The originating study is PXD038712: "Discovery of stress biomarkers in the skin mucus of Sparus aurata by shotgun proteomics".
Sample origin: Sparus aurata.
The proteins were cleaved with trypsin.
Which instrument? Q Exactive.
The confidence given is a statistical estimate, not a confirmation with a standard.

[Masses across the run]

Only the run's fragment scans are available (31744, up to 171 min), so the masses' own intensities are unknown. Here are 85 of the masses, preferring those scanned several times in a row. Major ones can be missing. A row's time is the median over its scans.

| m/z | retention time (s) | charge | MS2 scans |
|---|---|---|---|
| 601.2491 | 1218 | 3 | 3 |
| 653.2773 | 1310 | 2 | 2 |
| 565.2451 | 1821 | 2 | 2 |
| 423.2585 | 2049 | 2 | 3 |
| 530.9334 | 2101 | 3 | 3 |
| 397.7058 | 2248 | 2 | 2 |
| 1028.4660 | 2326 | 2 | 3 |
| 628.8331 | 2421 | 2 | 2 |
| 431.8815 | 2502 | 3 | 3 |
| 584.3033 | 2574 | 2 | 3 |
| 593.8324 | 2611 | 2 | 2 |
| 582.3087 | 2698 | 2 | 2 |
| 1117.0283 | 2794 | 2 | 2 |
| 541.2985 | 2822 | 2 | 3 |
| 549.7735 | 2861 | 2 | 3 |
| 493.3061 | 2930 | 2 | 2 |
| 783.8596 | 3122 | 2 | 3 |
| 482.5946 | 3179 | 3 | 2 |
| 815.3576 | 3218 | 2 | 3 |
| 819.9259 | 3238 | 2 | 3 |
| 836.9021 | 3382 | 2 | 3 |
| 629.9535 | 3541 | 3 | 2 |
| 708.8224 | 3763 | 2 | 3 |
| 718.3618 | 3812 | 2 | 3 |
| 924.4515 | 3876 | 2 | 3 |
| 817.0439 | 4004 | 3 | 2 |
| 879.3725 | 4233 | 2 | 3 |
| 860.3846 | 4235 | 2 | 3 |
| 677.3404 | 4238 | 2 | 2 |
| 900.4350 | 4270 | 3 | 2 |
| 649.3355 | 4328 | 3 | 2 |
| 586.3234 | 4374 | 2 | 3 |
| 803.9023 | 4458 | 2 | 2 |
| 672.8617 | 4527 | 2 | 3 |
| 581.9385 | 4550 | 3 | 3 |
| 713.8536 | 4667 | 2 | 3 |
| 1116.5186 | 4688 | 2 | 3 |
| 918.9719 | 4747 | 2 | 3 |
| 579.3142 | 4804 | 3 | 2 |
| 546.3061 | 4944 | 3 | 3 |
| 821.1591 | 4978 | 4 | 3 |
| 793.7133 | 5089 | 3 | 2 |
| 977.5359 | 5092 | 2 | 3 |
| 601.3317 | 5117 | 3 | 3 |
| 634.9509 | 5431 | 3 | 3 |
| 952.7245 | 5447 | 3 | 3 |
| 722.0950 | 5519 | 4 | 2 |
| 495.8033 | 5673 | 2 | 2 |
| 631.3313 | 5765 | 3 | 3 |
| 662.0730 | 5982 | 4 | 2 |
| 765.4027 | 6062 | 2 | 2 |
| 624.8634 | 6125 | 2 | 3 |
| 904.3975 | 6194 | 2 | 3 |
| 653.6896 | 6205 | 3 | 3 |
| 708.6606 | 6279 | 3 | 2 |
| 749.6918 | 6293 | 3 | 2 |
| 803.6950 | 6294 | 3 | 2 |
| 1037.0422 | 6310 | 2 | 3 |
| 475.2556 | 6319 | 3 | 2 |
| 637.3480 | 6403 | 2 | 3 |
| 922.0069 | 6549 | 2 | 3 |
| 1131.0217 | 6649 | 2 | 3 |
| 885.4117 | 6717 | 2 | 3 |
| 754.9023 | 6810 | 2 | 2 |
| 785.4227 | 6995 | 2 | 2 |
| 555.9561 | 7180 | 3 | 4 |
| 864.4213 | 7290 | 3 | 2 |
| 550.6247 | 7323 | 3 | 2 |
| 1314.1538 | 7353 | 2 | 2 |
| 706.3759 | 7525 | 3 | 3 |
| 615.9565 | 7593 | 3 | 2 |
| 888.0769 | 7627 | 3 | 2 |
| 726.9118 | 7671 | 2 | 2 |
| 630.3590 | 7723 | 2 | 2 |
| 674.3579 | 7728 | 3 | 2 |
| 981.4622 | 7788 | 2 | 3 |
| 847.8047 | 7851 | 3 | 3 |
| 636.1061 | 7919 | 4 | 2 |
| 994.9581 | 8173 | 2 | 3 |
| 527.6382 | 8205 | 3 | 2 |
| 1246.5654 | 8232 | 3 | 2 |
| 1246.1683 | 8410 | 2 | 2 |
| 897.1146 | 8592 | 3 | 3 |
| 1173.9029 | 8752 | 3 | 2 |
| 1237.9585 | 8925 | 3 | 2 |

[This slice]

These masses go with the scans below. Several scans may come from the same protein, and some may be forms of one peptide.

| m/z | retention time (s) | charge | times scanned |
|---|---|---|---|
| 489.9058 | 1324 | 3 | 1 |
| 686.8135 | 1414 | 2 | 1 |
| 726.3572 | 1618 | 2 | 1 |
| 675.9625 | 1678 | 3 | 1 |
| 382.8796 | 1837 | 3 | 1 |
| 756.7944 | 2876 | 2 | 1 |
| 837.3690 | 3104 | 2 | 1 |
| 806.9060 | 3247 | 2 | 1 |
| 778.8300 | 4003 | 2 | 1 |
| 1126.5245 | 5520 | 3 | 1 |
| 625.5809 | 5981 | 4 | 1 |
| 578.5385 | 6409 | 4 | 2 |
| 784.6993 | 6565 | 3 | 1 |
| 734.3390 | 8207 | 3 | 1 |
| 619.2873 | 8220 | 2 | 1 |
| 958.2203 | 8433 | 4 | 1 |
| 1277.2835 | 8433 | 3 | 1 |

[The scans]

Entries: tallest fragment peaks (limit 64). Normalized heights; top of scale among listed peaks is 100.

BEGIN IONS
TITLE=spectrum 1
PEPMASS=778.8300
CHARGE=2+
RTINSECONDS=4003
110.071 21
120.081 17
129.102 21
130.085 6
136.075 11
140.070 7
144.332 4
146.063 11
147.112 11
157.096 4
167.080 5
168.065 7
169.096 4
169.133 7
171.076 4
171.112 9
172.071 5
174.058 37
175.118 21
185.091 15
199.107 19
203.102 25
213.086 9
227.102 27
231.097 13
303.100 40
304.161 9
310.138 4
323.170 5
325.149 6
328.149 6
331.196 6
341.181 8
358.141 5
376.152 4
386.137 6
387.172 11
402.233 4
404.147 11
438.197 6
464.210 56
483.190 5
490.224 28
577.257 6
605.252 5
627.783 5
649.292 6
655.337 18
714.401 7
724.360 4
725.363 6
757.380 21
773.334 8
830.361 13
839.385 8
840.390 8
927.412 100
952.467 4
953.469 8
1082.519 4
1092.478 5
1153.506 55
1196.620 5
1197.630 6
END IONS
Explained peaks: y9 = 927.412, y9^2+ = 464.210, y11 = 1153.506, b2 = 303.100, b1 = 174.058, y4 = 490.224, int. PE = 227.102, int. ET-CO = 203.102, y1 = 175.118, int. TP = 199.107, y8 = 830.361, int. ET = 231.097, a1 = 146.063, b3 = 404.147, y7^2+ = 387.172, y2 = 304.161, int. TP-CO = 171.112, int. ET-H2O = 213.086, y7 = 773.334, int. ETP = 328.149, y11^2+ = 577.257, b3-H2O = 386.137, int. PGPAD = 438.197, y12^2+ = 627.783, y5 = 605.252, b4-H2O = 483.190, int. PGPA = 323.170, int. ETP-H2O = 310.138, a3 = 376.152, int. PA = 169.096
What it could be:
1. [+42.0106]-METPEPGPADGEER (99%)

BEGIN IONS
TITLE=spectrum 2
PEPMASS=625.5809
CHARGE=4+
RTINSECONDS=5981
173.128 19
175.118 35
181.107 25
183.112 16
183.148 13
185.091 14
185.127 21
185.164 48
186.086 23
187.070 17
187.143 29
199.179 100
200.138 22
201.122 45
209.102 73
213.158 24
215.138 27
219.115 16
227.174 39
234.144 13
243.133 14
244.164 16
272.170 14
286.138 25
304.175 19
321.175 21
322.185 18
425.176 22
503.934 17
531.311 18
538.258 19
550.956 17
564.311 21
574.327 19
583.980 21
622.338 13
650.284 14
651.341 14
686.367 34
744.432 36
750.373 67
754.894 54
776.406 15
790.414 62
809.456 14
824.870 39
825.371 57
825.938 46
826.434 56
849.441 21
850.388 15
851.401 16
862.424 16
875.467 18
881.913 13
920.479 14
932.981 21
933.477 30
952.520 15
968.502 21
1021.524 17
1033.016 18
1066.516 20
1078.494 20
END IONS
Explained peaks: b2 = 209.102, b7 = 750.373, y14^2+ = 790.414, y15^2+ isotope = 826.434, y13^2+ = 754.894, y15^2+ = 825.938, y7 = 744.432, y1 = 175.118, y12^2+ = 686.367, y17^2+ isotope = 933.477, a2 = 181.107, int. ADV = 286.138, y18^2+ = 968.502, b8 = 849.441, y16^3+ = 583.980, b5 = 564.311, y17^2+ = 932.981, b3-H2O = 304.175, y5 = 574.327, b3 = 322.185, y19^2+ = 1033.016, y16^2+ = 875.467, y15^3+ = 550.956, b9 = 920.479, y11^2+ = 622.338
What it could be:
1. HALLEADVAAHQDRIDGITIQGR (99%)

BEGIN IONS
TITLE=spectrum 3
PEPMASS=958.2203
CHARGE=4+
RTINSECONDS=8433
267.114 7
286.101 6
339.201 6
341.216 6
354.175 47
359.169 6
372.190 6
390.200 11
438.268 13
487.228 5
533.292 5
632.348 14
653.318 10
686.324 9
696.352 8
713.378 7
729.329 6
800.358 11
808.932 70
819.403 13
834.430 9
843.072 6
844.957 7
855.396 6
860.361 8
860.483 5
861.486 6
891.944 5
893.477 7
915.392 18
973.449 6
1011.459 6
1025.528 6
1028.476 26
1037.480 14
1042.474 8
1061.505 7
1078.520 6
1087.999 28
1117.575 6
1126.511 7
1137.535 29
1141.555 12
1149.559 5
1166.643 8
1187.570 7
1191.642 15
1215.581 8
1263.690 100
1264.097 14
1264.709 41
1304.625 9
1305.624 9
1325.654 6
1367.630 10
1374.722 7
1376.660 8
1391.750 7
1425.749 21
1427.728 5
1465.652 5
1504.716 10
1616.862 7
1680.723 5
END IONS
Explained peaks: y20^2+ = 1137.535, y19^2+ = 1087.999, y18-H2O^2+ = 1028.476, y13 = 1425.749, y11 = 1191.642, y23^2+ = 1264.097, y18^2+ = 1037.480, b3 = 390.200, y15^2+ = 834.430, y22^2+ = 1215.581, y13^2+ = 713.378, y8 = 893.477, b3-H2O = 372.190, y23^3+ = 843.072, y16^2+ = 891.944
What it could be:
1. EIFIQTITQDNPGVVTC[+57.0215]MDNQPHGLQTGQSVVFR (90%)

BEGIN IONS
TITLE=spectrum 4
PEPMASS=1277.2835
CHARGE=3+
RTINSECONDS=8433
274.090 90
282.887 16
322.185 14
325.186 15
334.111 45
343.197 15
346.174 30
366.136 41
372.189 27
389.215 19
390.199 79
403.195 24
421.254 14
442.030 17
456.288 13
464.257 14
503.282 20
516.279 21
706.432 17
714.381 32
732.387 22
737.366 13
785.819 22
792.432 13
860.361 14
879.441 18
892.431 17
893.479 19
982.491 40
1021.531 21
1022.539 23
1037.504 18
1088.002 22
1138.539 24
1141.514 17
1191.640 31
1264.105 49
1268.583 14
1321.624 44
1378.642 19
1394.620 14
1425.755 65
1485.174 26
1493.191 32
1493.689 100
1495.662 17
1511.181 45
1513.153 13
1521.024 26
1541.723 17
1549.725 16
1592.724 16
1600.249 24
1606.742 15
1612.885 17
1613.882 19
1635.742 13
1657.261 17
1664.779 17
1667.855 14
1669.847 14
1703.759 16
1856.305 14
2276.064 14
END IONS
The same neutral mass as scan 3, in a different charge state and at about the same time. The peaks in common include that scan's b3, y8, y11, y13, y19^2+ and y23^2+.
Explained peaks: y27^2+ isotope = 1493.689, b3 = 390.199, y13 = 1425.755, y23^2+ = 1264.105, b27-NH3^2+ = 1511.181, b6-H2O = 714.381, y27^2+ = 1493.191, y11 = 1191.640, b3-H2O = 372.189, y29^2+ = 1600.249, y9 isotope = 1022.539, b6 = 732.387, y19^2+ = 1088.002, y9 = 1021.531, b4 = 503.282, y8 = 893.479, y25^2+ = 1378.642, int. FIQ = 389.215, y28^2+ = 1549.725, int. IQT = 343.197, int. IQT-H2O = 325.186, y15 = 1667.855, y2 = 322.185, y3 = 421.254, y7 = 792.432
What it could be:
1. EIFIQTITQDNPGVVTC[+57.0215]MDNQPHGLQTGQSVVFR (90%)

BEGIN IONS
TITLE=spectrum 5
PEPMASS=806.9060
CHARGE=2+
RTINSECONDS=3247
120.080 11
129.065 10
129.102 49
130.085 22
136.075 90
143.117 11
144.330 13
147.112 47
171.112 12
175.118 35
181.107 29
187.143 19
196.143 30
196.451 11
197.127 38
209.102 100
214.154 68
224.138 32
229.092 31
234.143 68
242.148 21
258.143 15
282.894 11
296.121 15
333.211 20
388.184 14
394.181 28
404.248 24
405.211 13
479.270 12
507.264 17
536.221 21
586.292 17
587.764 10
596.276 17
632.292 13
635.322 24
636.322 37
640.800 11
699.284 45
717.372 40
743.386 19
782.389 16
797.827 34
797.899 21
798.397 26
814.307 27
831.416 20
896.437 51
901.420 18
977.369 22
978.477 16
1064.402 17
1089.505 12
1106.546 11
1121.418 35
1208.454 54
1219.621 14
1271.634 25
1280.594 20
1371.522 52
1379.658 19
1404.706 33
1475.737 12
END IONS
Explained peaks: b2 = 209.102, y2 = 234.143, b8 = 896.437, y1-H2O = 129.102, y1 = 147.112, y7 = 717.372, y13 = 1404.706, a2 = 181.107, b4 = 394.181, precursor-NH3^2+ = 798.397, y4 = 404.248, b6 = 635.322, y1-NH3 = 130.085, precursor-H2O^2+ = 797.899, b12 = 1280.594, y8 = 831.416, y3 = 333.211, b13 = 1379.658, b11-H2O^2+ = 596.276, b5 = 507.264, y9 = 978.477, b7 = 782.389, int. AVS = 258.143, y11 = 1219.621, b12-NH3^2+ = 632.292, y14 = 1475.737, int. AV = 171.112, a5 = 479.270, y10-NH3 = 1089.505, int. AV-CO = 143.117, immonium F = 120.080, y10 = 1106.546, b12^2+ = 640.800, int. AG = 129.065
What it could be:
1. HAGQLQFNPSEAVSK (99%)
Probably co-isolated: QLYSGSYDYSNC[+57.0215]R [z=2] - y1 = 175.118, b2 = 242.148, b3 = 405.211, y4 = 536.221, y5 = 699.284, y6 = 814.307, y7 = 977.369, y8 = 1064.402, y9 = 1121.418, y10 = 1208.454, y11 = 1371.522

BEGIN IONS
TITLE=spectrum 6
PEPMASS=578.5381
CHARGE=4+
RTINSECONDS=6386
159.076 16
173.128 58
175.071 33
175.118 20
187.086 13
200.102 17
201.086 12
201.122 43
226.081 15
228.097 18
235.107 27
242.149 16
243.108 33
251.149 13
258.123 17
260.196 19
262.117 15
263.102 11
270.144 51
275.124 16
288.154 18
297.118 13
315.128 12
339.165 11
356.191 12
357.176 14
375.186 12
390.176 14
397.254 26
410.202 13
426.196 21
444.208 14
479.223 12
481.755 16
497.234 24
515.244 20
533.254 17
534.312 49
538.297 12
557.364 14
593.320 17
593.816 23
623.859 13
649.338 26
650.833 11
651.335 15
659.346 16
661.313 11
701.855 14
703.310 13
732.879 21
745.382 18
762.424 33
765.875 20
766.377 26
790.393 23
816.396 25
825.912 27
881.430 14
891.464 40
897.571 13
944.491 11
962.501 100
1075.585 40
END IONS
Explained peaks: y8 = 962.501, int. SL-CO = 173.128, b3-H2O = 270.144, y4 = 534.312, int. SL = 201.122, y7 = 891.464, y9 = 1075.585, y6 = 762.424, int. NQ = 243.108, b2 = 175.071, int. DF-CO = 235.107, y14^2+ = 825.912, y3 = 397.254, y5 = 649.338, y10-NH3^2+ = 593.816, y13^2+ = 790.393, y12^2+ = 732.879, b6-H2O = 515.244, y2 = 260.196, b3 = 288.154, y10-H2O^2+ = 593.320, int. AQ = 200.102, b6 = 533.254, y11^2+ = 659.346, int. HH = 275.124, y8^2+ = 481.755, int. QL = 242.149, int. SA = 159.076, y11-NH3^2+ isotope = 651.335, int. FN = 262.117, b5-H2O = 444.208, y15-NH3^2+ = 881.430, b4-H2O = 357.176, int. FNQ = 390.176, int. HI = 251.149, int. QAD = 315.128, int. NQL = 356.191, b4 = 375.186, y9^2+ = 538.297, int. AE = 201.086, b7 = 661.313, int. DF = 263.102, y11-NH3^2+ = 650.833, y8-H2O = 944.491
What it could be:
1. SSLSSAQADFNQLAELDHHIK (99%)

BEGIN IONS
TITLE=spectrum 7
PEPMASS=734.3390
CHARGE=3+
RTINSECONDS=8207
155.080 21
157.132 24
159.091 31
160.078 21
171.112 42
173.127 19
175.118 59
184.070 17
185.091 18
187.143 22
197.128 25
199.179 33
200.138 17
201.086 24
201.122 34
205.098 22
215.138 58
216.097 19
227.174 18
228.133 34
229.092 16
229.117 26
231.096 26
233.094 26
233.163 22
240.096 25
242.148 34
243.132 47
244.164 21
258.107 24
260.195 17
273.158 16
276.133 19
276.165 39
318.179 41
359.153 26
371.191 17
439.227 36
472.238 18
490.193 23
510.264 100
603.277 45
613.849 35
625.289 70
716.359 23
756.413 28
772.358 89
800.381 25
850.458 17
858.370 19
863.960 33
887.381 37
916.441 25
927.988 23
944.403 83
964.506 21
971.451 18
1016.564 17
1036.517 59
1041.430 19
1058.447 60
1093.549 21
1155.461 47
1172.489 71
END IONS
Explained peaks: y4 = 510.264, y6 = 772.358, y8 = 944.403, y10 = 1172.489, y5 = 625.289, y9 = 1058.447, y1 = 175.118, int. IE-CO = 215.138, y10-NH3 = 1155.461, int. IE = 243.132, b5 = 603.277, y2 = 276.165, y7 = 887.381, y3 = 439.227, int. QL = 242.148, int. IN = 228.133, int. LI-CO = 199.179, int. TEQ = 359.153, int. TE = 231.096, b2 = 233.094, b8 = 916.441, int. EQ-H2O = 240.096, int. EQ = 258.107, int. EA = 201.086, b4 = 490.193, b6 = 716.359, a2 = 205.098, int. LI = 227.174, int. TEQL = 472.238, int. EQL = 371.191, int. IN-CO = 200.138, int. NN = 229.092
What it could be:
1. MTEQLIEAINNGDFDAYTR (90%)

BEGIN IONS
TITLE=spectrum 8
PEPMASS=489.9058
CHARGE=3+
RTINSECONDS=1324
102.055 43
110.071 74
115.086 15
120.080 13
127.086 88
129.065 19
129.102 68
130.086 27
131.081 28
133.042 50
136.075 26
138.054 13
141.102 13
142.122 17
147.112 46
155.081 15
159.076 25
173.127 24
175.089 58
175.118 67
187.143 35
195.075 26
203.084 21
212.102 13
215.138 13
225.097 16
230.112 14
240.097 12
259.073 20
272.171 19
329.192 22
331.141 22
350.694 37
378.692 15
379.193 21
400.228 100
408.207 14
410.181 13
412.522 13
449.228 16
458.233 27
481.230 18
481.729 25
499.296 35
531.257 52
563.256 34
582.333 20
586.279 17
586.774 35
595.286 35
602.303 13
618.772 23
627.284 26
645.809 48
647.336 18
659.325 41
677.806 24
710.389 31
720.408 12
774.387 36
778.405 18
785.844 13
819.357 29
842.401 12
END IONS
Explained peaks: y1 = 175.118, y9-CH4SO^2+ = 531.257, y11-CH4SO^2+ = 645.809, y6^2+ = 350.694, a2 = 187.143, y10-CH4SO^2+ = 595.286, y9^2+ = 563.256, y10^2+ = 627.284, immonium Y = 136.075, y8^2+ = 481.729, y11^2+ = 677.806, y10-NH3^2+ = 618.772, y2 = 272.171, y7^2+ = 408.207, b2 = 215.138
What it could be:
1. LTQYM[+15.9949]DSQGRPR (99%)
Probably co-isolated: AMQM[+15.9949]VPQR [z=2] - b2 = 203.084, b3 = 331.141, y3 = 400.228, y4 = 499.296, y6 = 774.387

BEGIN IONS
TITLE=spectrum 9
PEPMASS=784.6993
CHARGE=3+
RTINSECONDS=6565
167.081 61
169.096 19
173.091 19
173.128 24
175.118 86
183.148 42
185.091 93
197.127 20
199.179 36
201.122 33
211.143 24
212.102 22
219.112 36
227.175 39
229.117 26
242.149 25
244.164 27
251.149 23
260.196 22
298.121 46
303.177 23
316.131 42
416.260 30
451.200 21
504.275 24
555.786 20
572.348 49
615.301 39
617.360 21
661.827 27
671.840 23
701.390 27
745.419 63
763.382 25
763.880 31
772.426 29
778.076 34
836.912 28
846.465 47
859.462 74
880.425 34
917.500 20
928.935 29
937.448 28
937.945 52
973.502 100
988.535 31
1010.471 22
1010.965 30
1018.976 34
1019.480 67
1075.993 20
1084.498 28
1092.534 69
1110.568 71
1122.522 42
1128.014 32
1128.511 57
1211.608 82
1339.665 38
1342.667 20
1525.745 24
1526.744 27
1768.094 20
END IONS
Explained peaks: y9 = 973.502, b2 = 185.091, y1 = 175.118, y11 = 1211.608, y8 = 859.462, y10 = 1110.568, y17^2+ isotope = 1019.480, b2-H2O = 167.081, y19^2+ isotope = 1128.511, y16^2+ isotope = 937.945, y5 = 572.348, b3-H2O = 298.121, b3 = 316.131, y12 = 1339.665, y17^2+ = 1018.976, y15^2+ = 880.425, y19^2+ = 1128.014, y13^2+ isotope = 763.880, y3 = 416.260, y17-NH3^2+ isotope = 1010.965, y16-NH3^2+ = 928.935, y7 = 772.426, y14^2+ = 836.912, y18^2+ = 1084.498, y16^2+ = 937.448, y13 isotope = 1526.744, y12-NH3^2+ = 661.827, y6 = 701.390, int. LQ = 242.149, y13^2+ = 763.382, y13 = 1525.745, y2 = 303.177, y17-NH3^2+ = 1010.471, y10^2+ = 555.786, y18-NH3^2+ = 1075.993
What it could be:
1. PSMYNSFWQTHNSAEGVLQR (99%)

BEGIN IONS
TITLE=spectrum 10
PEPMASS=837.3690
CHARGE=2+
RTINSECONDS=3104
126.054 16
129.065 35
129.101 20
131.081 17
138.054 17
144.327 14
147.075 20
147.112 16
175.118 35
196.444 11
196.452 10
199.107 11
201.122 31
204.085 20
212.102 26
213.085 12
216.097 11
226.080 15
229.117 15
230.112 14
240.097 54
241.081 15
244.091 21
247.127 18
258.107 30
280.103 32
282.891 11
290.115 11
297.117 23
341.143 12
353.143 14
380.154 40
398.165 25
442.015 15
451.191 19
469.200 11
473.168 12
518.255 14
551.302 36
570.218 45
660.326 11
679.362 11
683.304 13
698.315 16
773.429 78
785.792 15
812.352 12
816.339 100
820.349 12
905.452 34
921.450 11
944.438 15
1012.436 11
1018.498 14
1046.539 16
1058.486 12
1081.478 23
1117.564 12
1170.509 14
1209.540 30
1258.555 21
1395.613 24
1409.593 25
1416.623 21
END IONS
Explained peaks: y7 = 816.339, b2-H2O = 240.097, int. PPEMD = 570.218, b2 = 258.107, b4-H2O = 398.165, b13-H2O = 1409.593, b3-H2O = 297.117, y11 = 1258.555, y13 = 1416.623, y2 = 247.127, y2-H2O = 229.117, y8 = 944.438, b2-NH3 = 241.081, a2 = 230.112, int. PPEMDI = 683.304, y9 = 1058.486, int. PEMD = 473.168, b5-H2O = 469.200
What it could be:
1. EQGTAENKPPEMDID (90%)

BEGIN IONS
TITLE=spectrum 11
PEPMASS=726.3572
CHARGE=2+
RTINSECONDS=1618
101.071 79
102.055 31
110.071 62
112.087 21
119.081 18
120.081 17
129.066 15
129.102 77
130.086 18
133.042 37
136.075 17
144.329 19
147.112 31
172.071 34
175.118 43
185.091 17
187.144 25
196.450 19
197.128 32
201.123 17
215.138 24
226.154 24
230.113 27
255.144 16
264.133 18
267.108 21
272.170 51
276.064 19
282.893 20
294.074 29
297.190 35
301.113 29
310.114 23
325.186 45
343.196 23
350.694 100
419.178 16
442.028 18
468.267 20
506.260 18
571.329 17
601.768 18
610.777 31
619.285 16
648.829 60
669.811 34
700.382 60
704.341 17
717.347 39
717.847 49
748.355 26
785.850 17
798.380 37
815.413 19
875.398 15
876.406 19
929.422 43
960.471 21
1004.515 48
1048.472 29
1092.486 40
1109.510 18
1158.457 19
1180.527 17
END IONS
Compared with scan 8, the neutral mass is about 16.00 Da lighter. Shared peaks include scan 8's b2, y1, y2 and y6^2+. Moved by the same mass, divided by the ion's charge: scan 8's y10^2+ to 619.285, y11^2+ to 669.811.
Explained peaks: y6^2+ = 350.694, immonium Q = 101.071, y6 = 700.382, y2 = 272.170, precursor-NH3^2+ = 717.847, b3-H2O = 325.186, y8-NH3 = 929.422, y1 = 175.118, y9-NH3 = 1092.486, precursor-H2O^2+ = 717.347, y7-NH3 = 798.380, y11^2+ = 669.811, b2-H2O = 197.128, y10-NH3^2+ = 610.777, int. TQ = 230.113, a2 = 187.144, b2 = 215.138, b3 = 343.196, immonium R-NH3 = 112.087, y4-NH3 = 468.267, y7 = 815.413, y9 = 1109.510, b4 = 506.260, b10 = 1180.527, immonium Y = 136.075, y2-NH3 = 255.144, y10^2+ = 619.285
What it could be:
1. LTQYMDSQGRPR (99%)

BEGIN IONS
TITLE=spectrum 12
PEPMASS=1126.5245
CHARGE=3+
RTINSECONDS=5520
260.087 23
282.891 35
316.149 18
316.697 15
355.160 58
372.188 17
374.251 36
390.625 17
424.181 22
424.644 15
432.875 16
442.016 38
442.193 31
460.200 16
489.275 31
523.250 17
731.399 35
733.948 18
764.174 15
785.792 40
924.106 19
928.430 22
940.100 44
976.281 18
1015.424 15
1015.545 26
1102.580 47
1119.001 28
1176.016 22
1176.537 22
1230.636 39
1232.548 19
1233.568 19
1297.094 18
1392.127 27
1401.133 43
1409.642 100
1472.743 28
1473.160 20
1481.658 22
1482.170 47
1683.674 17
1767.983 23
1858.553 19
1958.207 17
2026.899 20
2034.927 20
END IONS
Explained peaks: y27^2+ = 1409.642, int. PQE = 355.160, y29^2+ isotope = 1482.170, y11 = 1102.580, y27-NH3^2+ = 1401.133, y13 = 1230.636, y3 = 374.251, y6 = 731.399, y4 = 489.275, int. SPQE = 442.193, y22^2+ = 1119.001, y15 = 1472.743, y10 = 1015.545, int. DGS = 260.087, y29^2+ = 1481.658, y23^2+ = 1176.016, y29-NH3^2+ = 1473.160, y20 = 2034.927, y24^2+ = 1232.548, int. SLD = 316.149, y25^2+ = 1297.094
What it could be:
1. VSLDGSPQELNSDSMQTDQNGASGGGLLEDAKR picked at isotope +1 (90%)

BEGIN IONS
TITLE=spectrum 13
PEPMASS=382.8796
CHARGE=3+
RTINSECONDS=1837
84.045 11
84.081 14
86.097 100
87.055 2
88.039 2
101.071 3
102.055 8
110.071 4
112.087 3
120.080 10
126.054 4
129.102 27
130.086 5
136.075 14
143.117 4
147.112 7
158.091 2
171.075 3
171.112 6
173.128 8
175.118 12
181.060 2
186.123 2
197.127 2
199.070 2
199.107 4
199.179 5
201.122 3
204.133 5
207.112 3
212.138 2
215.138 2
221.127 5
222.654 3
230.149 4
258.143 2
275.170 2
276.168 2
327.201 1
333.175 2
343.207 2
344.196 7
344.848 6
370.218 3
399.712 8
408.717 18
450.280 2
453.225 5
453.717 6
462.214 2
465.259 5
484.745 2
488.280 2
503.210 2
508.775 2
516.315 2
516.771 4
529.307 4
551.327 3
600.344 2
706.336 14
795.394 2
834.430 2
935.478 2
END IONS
Explained peaks: immonium L/I = 86.097, y1-H2O = 129.102, y7-H2O^2+ = 408.717, immonium K-NH3 = 84.081, y6 = 706.336, immonium E-H2O = 84.045, immonium F = 120.080, immonium E = 102.055, y1 = 147.112, int. PT-CO = 171.112, y9^3+ = 344.848, y2 = 204.133, y1-NH3 = 130.086, y9^2+ = 516.771, int. TK = 230.149, int. PT = 199.107, y2-H2O = 186.123, y7 = 834.430, y3 = 333.175, y8 = 935.478, int. TK-H2O = 212.138, int. PFEE = 503.210, y4 = 462.214, int. PTK = 327.201
What it could be:
1. IPTKPFEEGK picked at isotope +1 (99%)

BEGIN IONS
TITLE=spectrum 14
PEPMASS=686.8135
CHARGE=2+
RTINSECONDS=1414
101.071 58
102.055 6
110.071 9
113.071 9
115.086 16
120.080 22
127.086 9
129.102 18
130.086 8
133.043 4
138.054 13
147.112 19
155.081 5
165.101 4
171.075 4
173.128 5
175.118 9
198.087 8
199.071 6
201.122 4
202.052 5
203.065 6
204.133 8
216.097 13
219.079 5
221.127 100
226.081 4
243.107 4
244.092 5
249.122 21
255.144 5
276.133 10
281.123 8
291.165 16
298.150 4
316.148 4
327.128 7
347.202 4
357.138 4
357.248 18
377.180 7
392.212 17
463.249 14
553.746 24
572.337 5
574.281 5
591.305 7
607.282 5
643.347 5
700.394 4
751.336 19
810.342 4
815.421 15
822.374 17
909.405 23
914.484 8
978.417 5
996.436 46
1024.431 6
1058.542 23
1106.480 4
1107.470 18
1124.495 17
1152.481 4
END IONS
Explained peaks: a2 = 221.127, immonium Q = 101.071, y10 = 996.436, y11-H2O^2+ = 553.746, y9 = 909.405, immonium F = 120.080, b2 = 249.122, y7 = 751.336, y1 = 147.112, y1-H2O = 129.102, y11-NH3 = 1107.470, y11 = 1124.495, y8 = 822.374, y4 = 392.212, y3 = 291.165, y5 = 463.249, int. QS = 216.097, int. FQ = 276.133, y2 = 204.133, y1-NH3 = 130.086, int. QS-H2O = 198.087, b3 = 377.180, y6 = 591.305, y6-NH3 = 574.281, y10-H2O = 978.417, y11-H2O = 1106.480, immonium C(cam) = 133.043
What it could be:
1. TFQSSAC[+57.0215]QATSGK (99%)

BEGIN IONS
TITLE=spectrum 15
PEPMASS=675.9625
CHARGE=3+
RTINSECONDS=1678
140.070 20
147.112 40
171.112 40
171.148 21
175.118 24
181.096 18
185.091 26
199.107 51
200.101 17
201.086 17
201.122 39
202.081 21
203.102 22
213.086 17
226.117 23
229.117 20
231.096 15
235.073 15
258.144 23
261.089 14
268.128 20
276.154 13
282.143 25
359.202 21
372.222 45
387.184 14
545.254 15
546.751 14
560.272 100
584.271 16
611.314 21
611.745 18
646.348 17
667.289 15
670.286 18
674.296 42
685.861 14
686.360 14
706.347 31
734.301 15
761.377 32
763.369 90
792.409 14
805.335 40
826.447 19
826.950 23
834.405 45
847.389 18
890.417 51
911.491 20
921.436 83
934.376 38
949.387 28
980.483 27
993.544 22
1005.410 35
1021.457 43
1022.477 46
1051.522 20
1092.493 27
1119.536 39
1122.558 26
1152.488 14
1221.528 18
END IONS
Explained peaks: b2-NH3 = 199.107, y7 = 890.417, y8 = 1021.457, b6 = 674.296, y1 = 147.112, b7 = 805.335, b8 = 934.376, b9 = 1005.410, y6 = 761.377, y16^2+ = 949.387, y9 = 1092.493, y2-H2O = 258.144, precursor-NH3^3+ = 670.286, y10 = 1221.528, y5 = 646.348, b5 = 545.254, y9^2+ = 546.751, y3-NH3 = 387.184, y2 = 276.154
What it could be:
1. KSEAEEMEAMEDNKQEK (99%)
Probably co-isolated: ETPTSAGPNSFNK [z=2] - b2 = 231.096, y6 = 706.347, y7 = 763.369, y8 = 834.405, y9 = 921.436, y11 = 1119.536

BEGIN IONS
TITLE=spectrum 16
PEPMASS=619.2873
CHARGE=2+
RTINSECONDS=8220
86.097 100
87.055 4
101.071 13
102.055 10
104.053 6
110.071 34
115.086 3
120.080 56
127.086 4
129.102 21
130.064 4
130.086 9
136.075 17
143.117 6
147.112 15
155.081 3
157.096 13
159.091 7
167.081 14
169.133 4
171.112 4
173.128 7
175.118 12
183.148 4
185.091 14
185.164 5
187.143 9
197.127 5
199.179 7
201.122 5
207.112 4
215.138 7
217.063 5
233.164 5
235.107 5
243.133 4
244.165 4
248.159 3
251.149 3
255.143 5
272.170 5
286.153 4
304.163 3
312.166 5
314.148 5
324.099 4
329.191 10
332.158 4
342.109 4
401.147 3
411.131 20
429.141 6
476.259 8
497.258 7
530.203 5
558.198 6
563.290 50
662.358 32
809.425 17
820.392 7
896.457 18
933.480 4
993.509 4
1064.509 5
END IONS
Explained peaks: immonium F = 120.080, y5 = 563.290, y6 = 662.358, b4-H2O = 411.131, y8 = 896.457, y7 = 809.425, y1 = 175.118, y3 = 329.191, y4 = 476.259, y9^2+ = 497.258, b5-H2O = 558.198, b4 = 429.141, y2 = 272.170, y3-NH3 = 312.166, int. PSF-H2O = 314.148, y2-NH3 = 255.143, a2 = 217.063, b3 = 342.109, int. PSF = 332.158, b3-H2O = 324.099, y9 = 993.509, a4 = 401.147
What it could be:
1. C[+39.9949]TPSFVSFGPR (75%)

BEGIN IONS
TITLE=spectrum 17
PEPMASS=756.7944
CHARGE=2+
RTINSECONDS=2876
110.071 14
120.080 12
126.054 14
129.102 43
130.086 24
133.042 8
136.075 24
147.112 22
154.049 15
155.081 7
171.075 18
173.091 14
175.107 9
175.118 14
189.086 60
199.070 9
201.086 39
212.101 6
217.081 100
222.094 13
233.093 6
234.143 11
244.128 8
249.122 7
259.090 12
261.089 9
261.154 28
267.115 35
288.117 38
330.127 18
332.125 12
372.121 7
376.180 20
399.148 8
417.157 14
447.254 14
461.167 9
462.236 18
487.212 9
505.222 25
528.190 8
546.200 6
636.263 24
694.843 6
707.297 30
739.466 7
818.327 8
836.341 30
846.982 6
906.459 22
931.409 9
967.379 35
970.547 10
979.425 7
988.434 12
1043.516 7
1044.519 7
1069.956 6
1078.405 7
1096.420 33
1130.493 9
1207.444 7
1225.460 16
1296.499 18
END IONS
Explained peaks: b2 = 217.081, a2 = 189.086, y1-H2O = 129.102, int. EA = 201.086, b3 = 288.117, y8 = 967.379, y9 = 1096.420, y7 = 836.341, y6 = 707.297, y2 = 261.154, y4 = 505.222, y5 = 636.263, y1-NH3 = 130.086, y1 = 147.112, y3 = 376.180, y11 = 1296.499, int. EAE = 330.127, y10 = 1225.460, int. EA-CO = 173.091, b4 = 417.157, int. MEA = 332.125, int. EE = 259.090, int. EM = 261.089, b2-H2O = 199.070, int. AEEM = 461.167, y4-H2O = 487.212, y7-H2O = 818.327, b4-H2O = 399.148, b5-H2O = 528.190, y2-NH3 = 244.128, y10-H2O = 1207.444, y9-H2O = 1078.405, b5 = 546.200, int. EM-CO = 233.093
What it could be:
1. SEAEEMEAMEDNK (99%)

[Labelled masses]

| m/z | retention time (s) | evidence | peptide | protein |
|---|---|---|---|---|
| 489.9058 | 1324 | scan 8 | LTQYM[+15.9949]DSQGRPR | a variant or close relative of camk2g |
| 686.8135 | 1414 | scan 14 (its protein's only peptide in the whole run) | TFQSSAC[+57.0215]QATSGK | AAMP (rests on one peptide) |
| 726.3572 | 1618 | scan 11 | LTQYMDSQGRPR | a variant or close relative of camk2g |
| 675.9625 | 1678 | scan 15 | KSEAEEMEAMEDNKQEK | HSPA4 |
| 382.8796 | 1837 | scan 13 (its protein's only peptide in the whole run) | IPTKPFEEGK picked at isotope +1 | GORASP2 (rests on one peptide) |
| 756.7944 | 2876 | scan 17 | SEAEEMEAMEDNK | HSPA4 |
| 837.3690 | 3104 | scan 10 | EQGTAENKPPEMDID | HSPA4 |
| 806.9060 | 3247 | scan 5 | HAGQLQFNPSEAVSK | BABAM1 |
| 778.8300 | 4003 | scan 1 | [+42.0106]-METPEPGPADGEER | BABAM1 |
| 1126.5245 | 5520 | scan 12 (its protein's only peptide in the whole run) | VSLDGSPQELNSDSMQTDQNGASGGGLLEDAKR picked at isotope +1 | Poly [ADP-ribose] polymerase (A0A671UNU5) (rests on one peptide) |
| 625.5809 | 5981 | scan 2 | HALLEADVAAHQDRIDGITIQGR | SPTAN1 |
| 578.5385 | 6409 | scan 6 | SSLSSAQADFNQLAELDHHIK | SPTAN1 |
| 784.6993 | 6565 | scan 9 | PSMYNSFWQTHNSAEGVLQR | UBA6 |
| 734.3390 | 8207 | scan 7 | MTEQLIEAINNGDFDAYTR | a variant or close relative of camk2g |
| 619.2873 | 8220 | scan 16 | C[+39.9949]TPSFVSFGPR (uncertain) | HSPA4, if the peptide is right |
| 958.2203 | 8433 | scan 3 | EIFIQTITQDNPGVVTC[+57.0215]MDNQPHGLQTGQSVVFR | UBA6 |
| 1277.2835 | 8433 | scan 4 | EIFIQTITQDNPGVVTC[+57.0215]MDNQPHGLQTGQSVVFR | UBA6 |

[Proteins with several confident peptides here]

- Scans 1 and 5: 2 peptides of BRISC and BRCA1-A complex member 1 (BABAM1, A0A671XVE1). These scans cover residues 1-14 and 270-284 of its 378 residues.
- Scans 2 and 6: 2 peptides of Spectrin alpha chain, non-erythrocytic 1 (SPTAN1, A0A671Y1M2). These scans cover residues 720-742 and 2126-2146 of its 2481 residues.
- Scans 3, 4 and 9: 2 peptides of Ubiquitin-like modifier-activating enzyme 6 (UBA6, A0A671UEJ7). These scans cover residues 184-217 and 608-627 of its 1014 residues.
- Scans 7, 8 and 11: 2 peptides of calcium/calmodulin-dependent protein kinase (camk2g, A0A671WWU9) or of its close relatives.
- Scans 10, 15 and 17: 3 peptides of Heat shock protein 4a (HSPA4, A0A671TS23). These scans cover residues 541-557 and 823-837 of its 837 residues. Scan 16 may belong here too.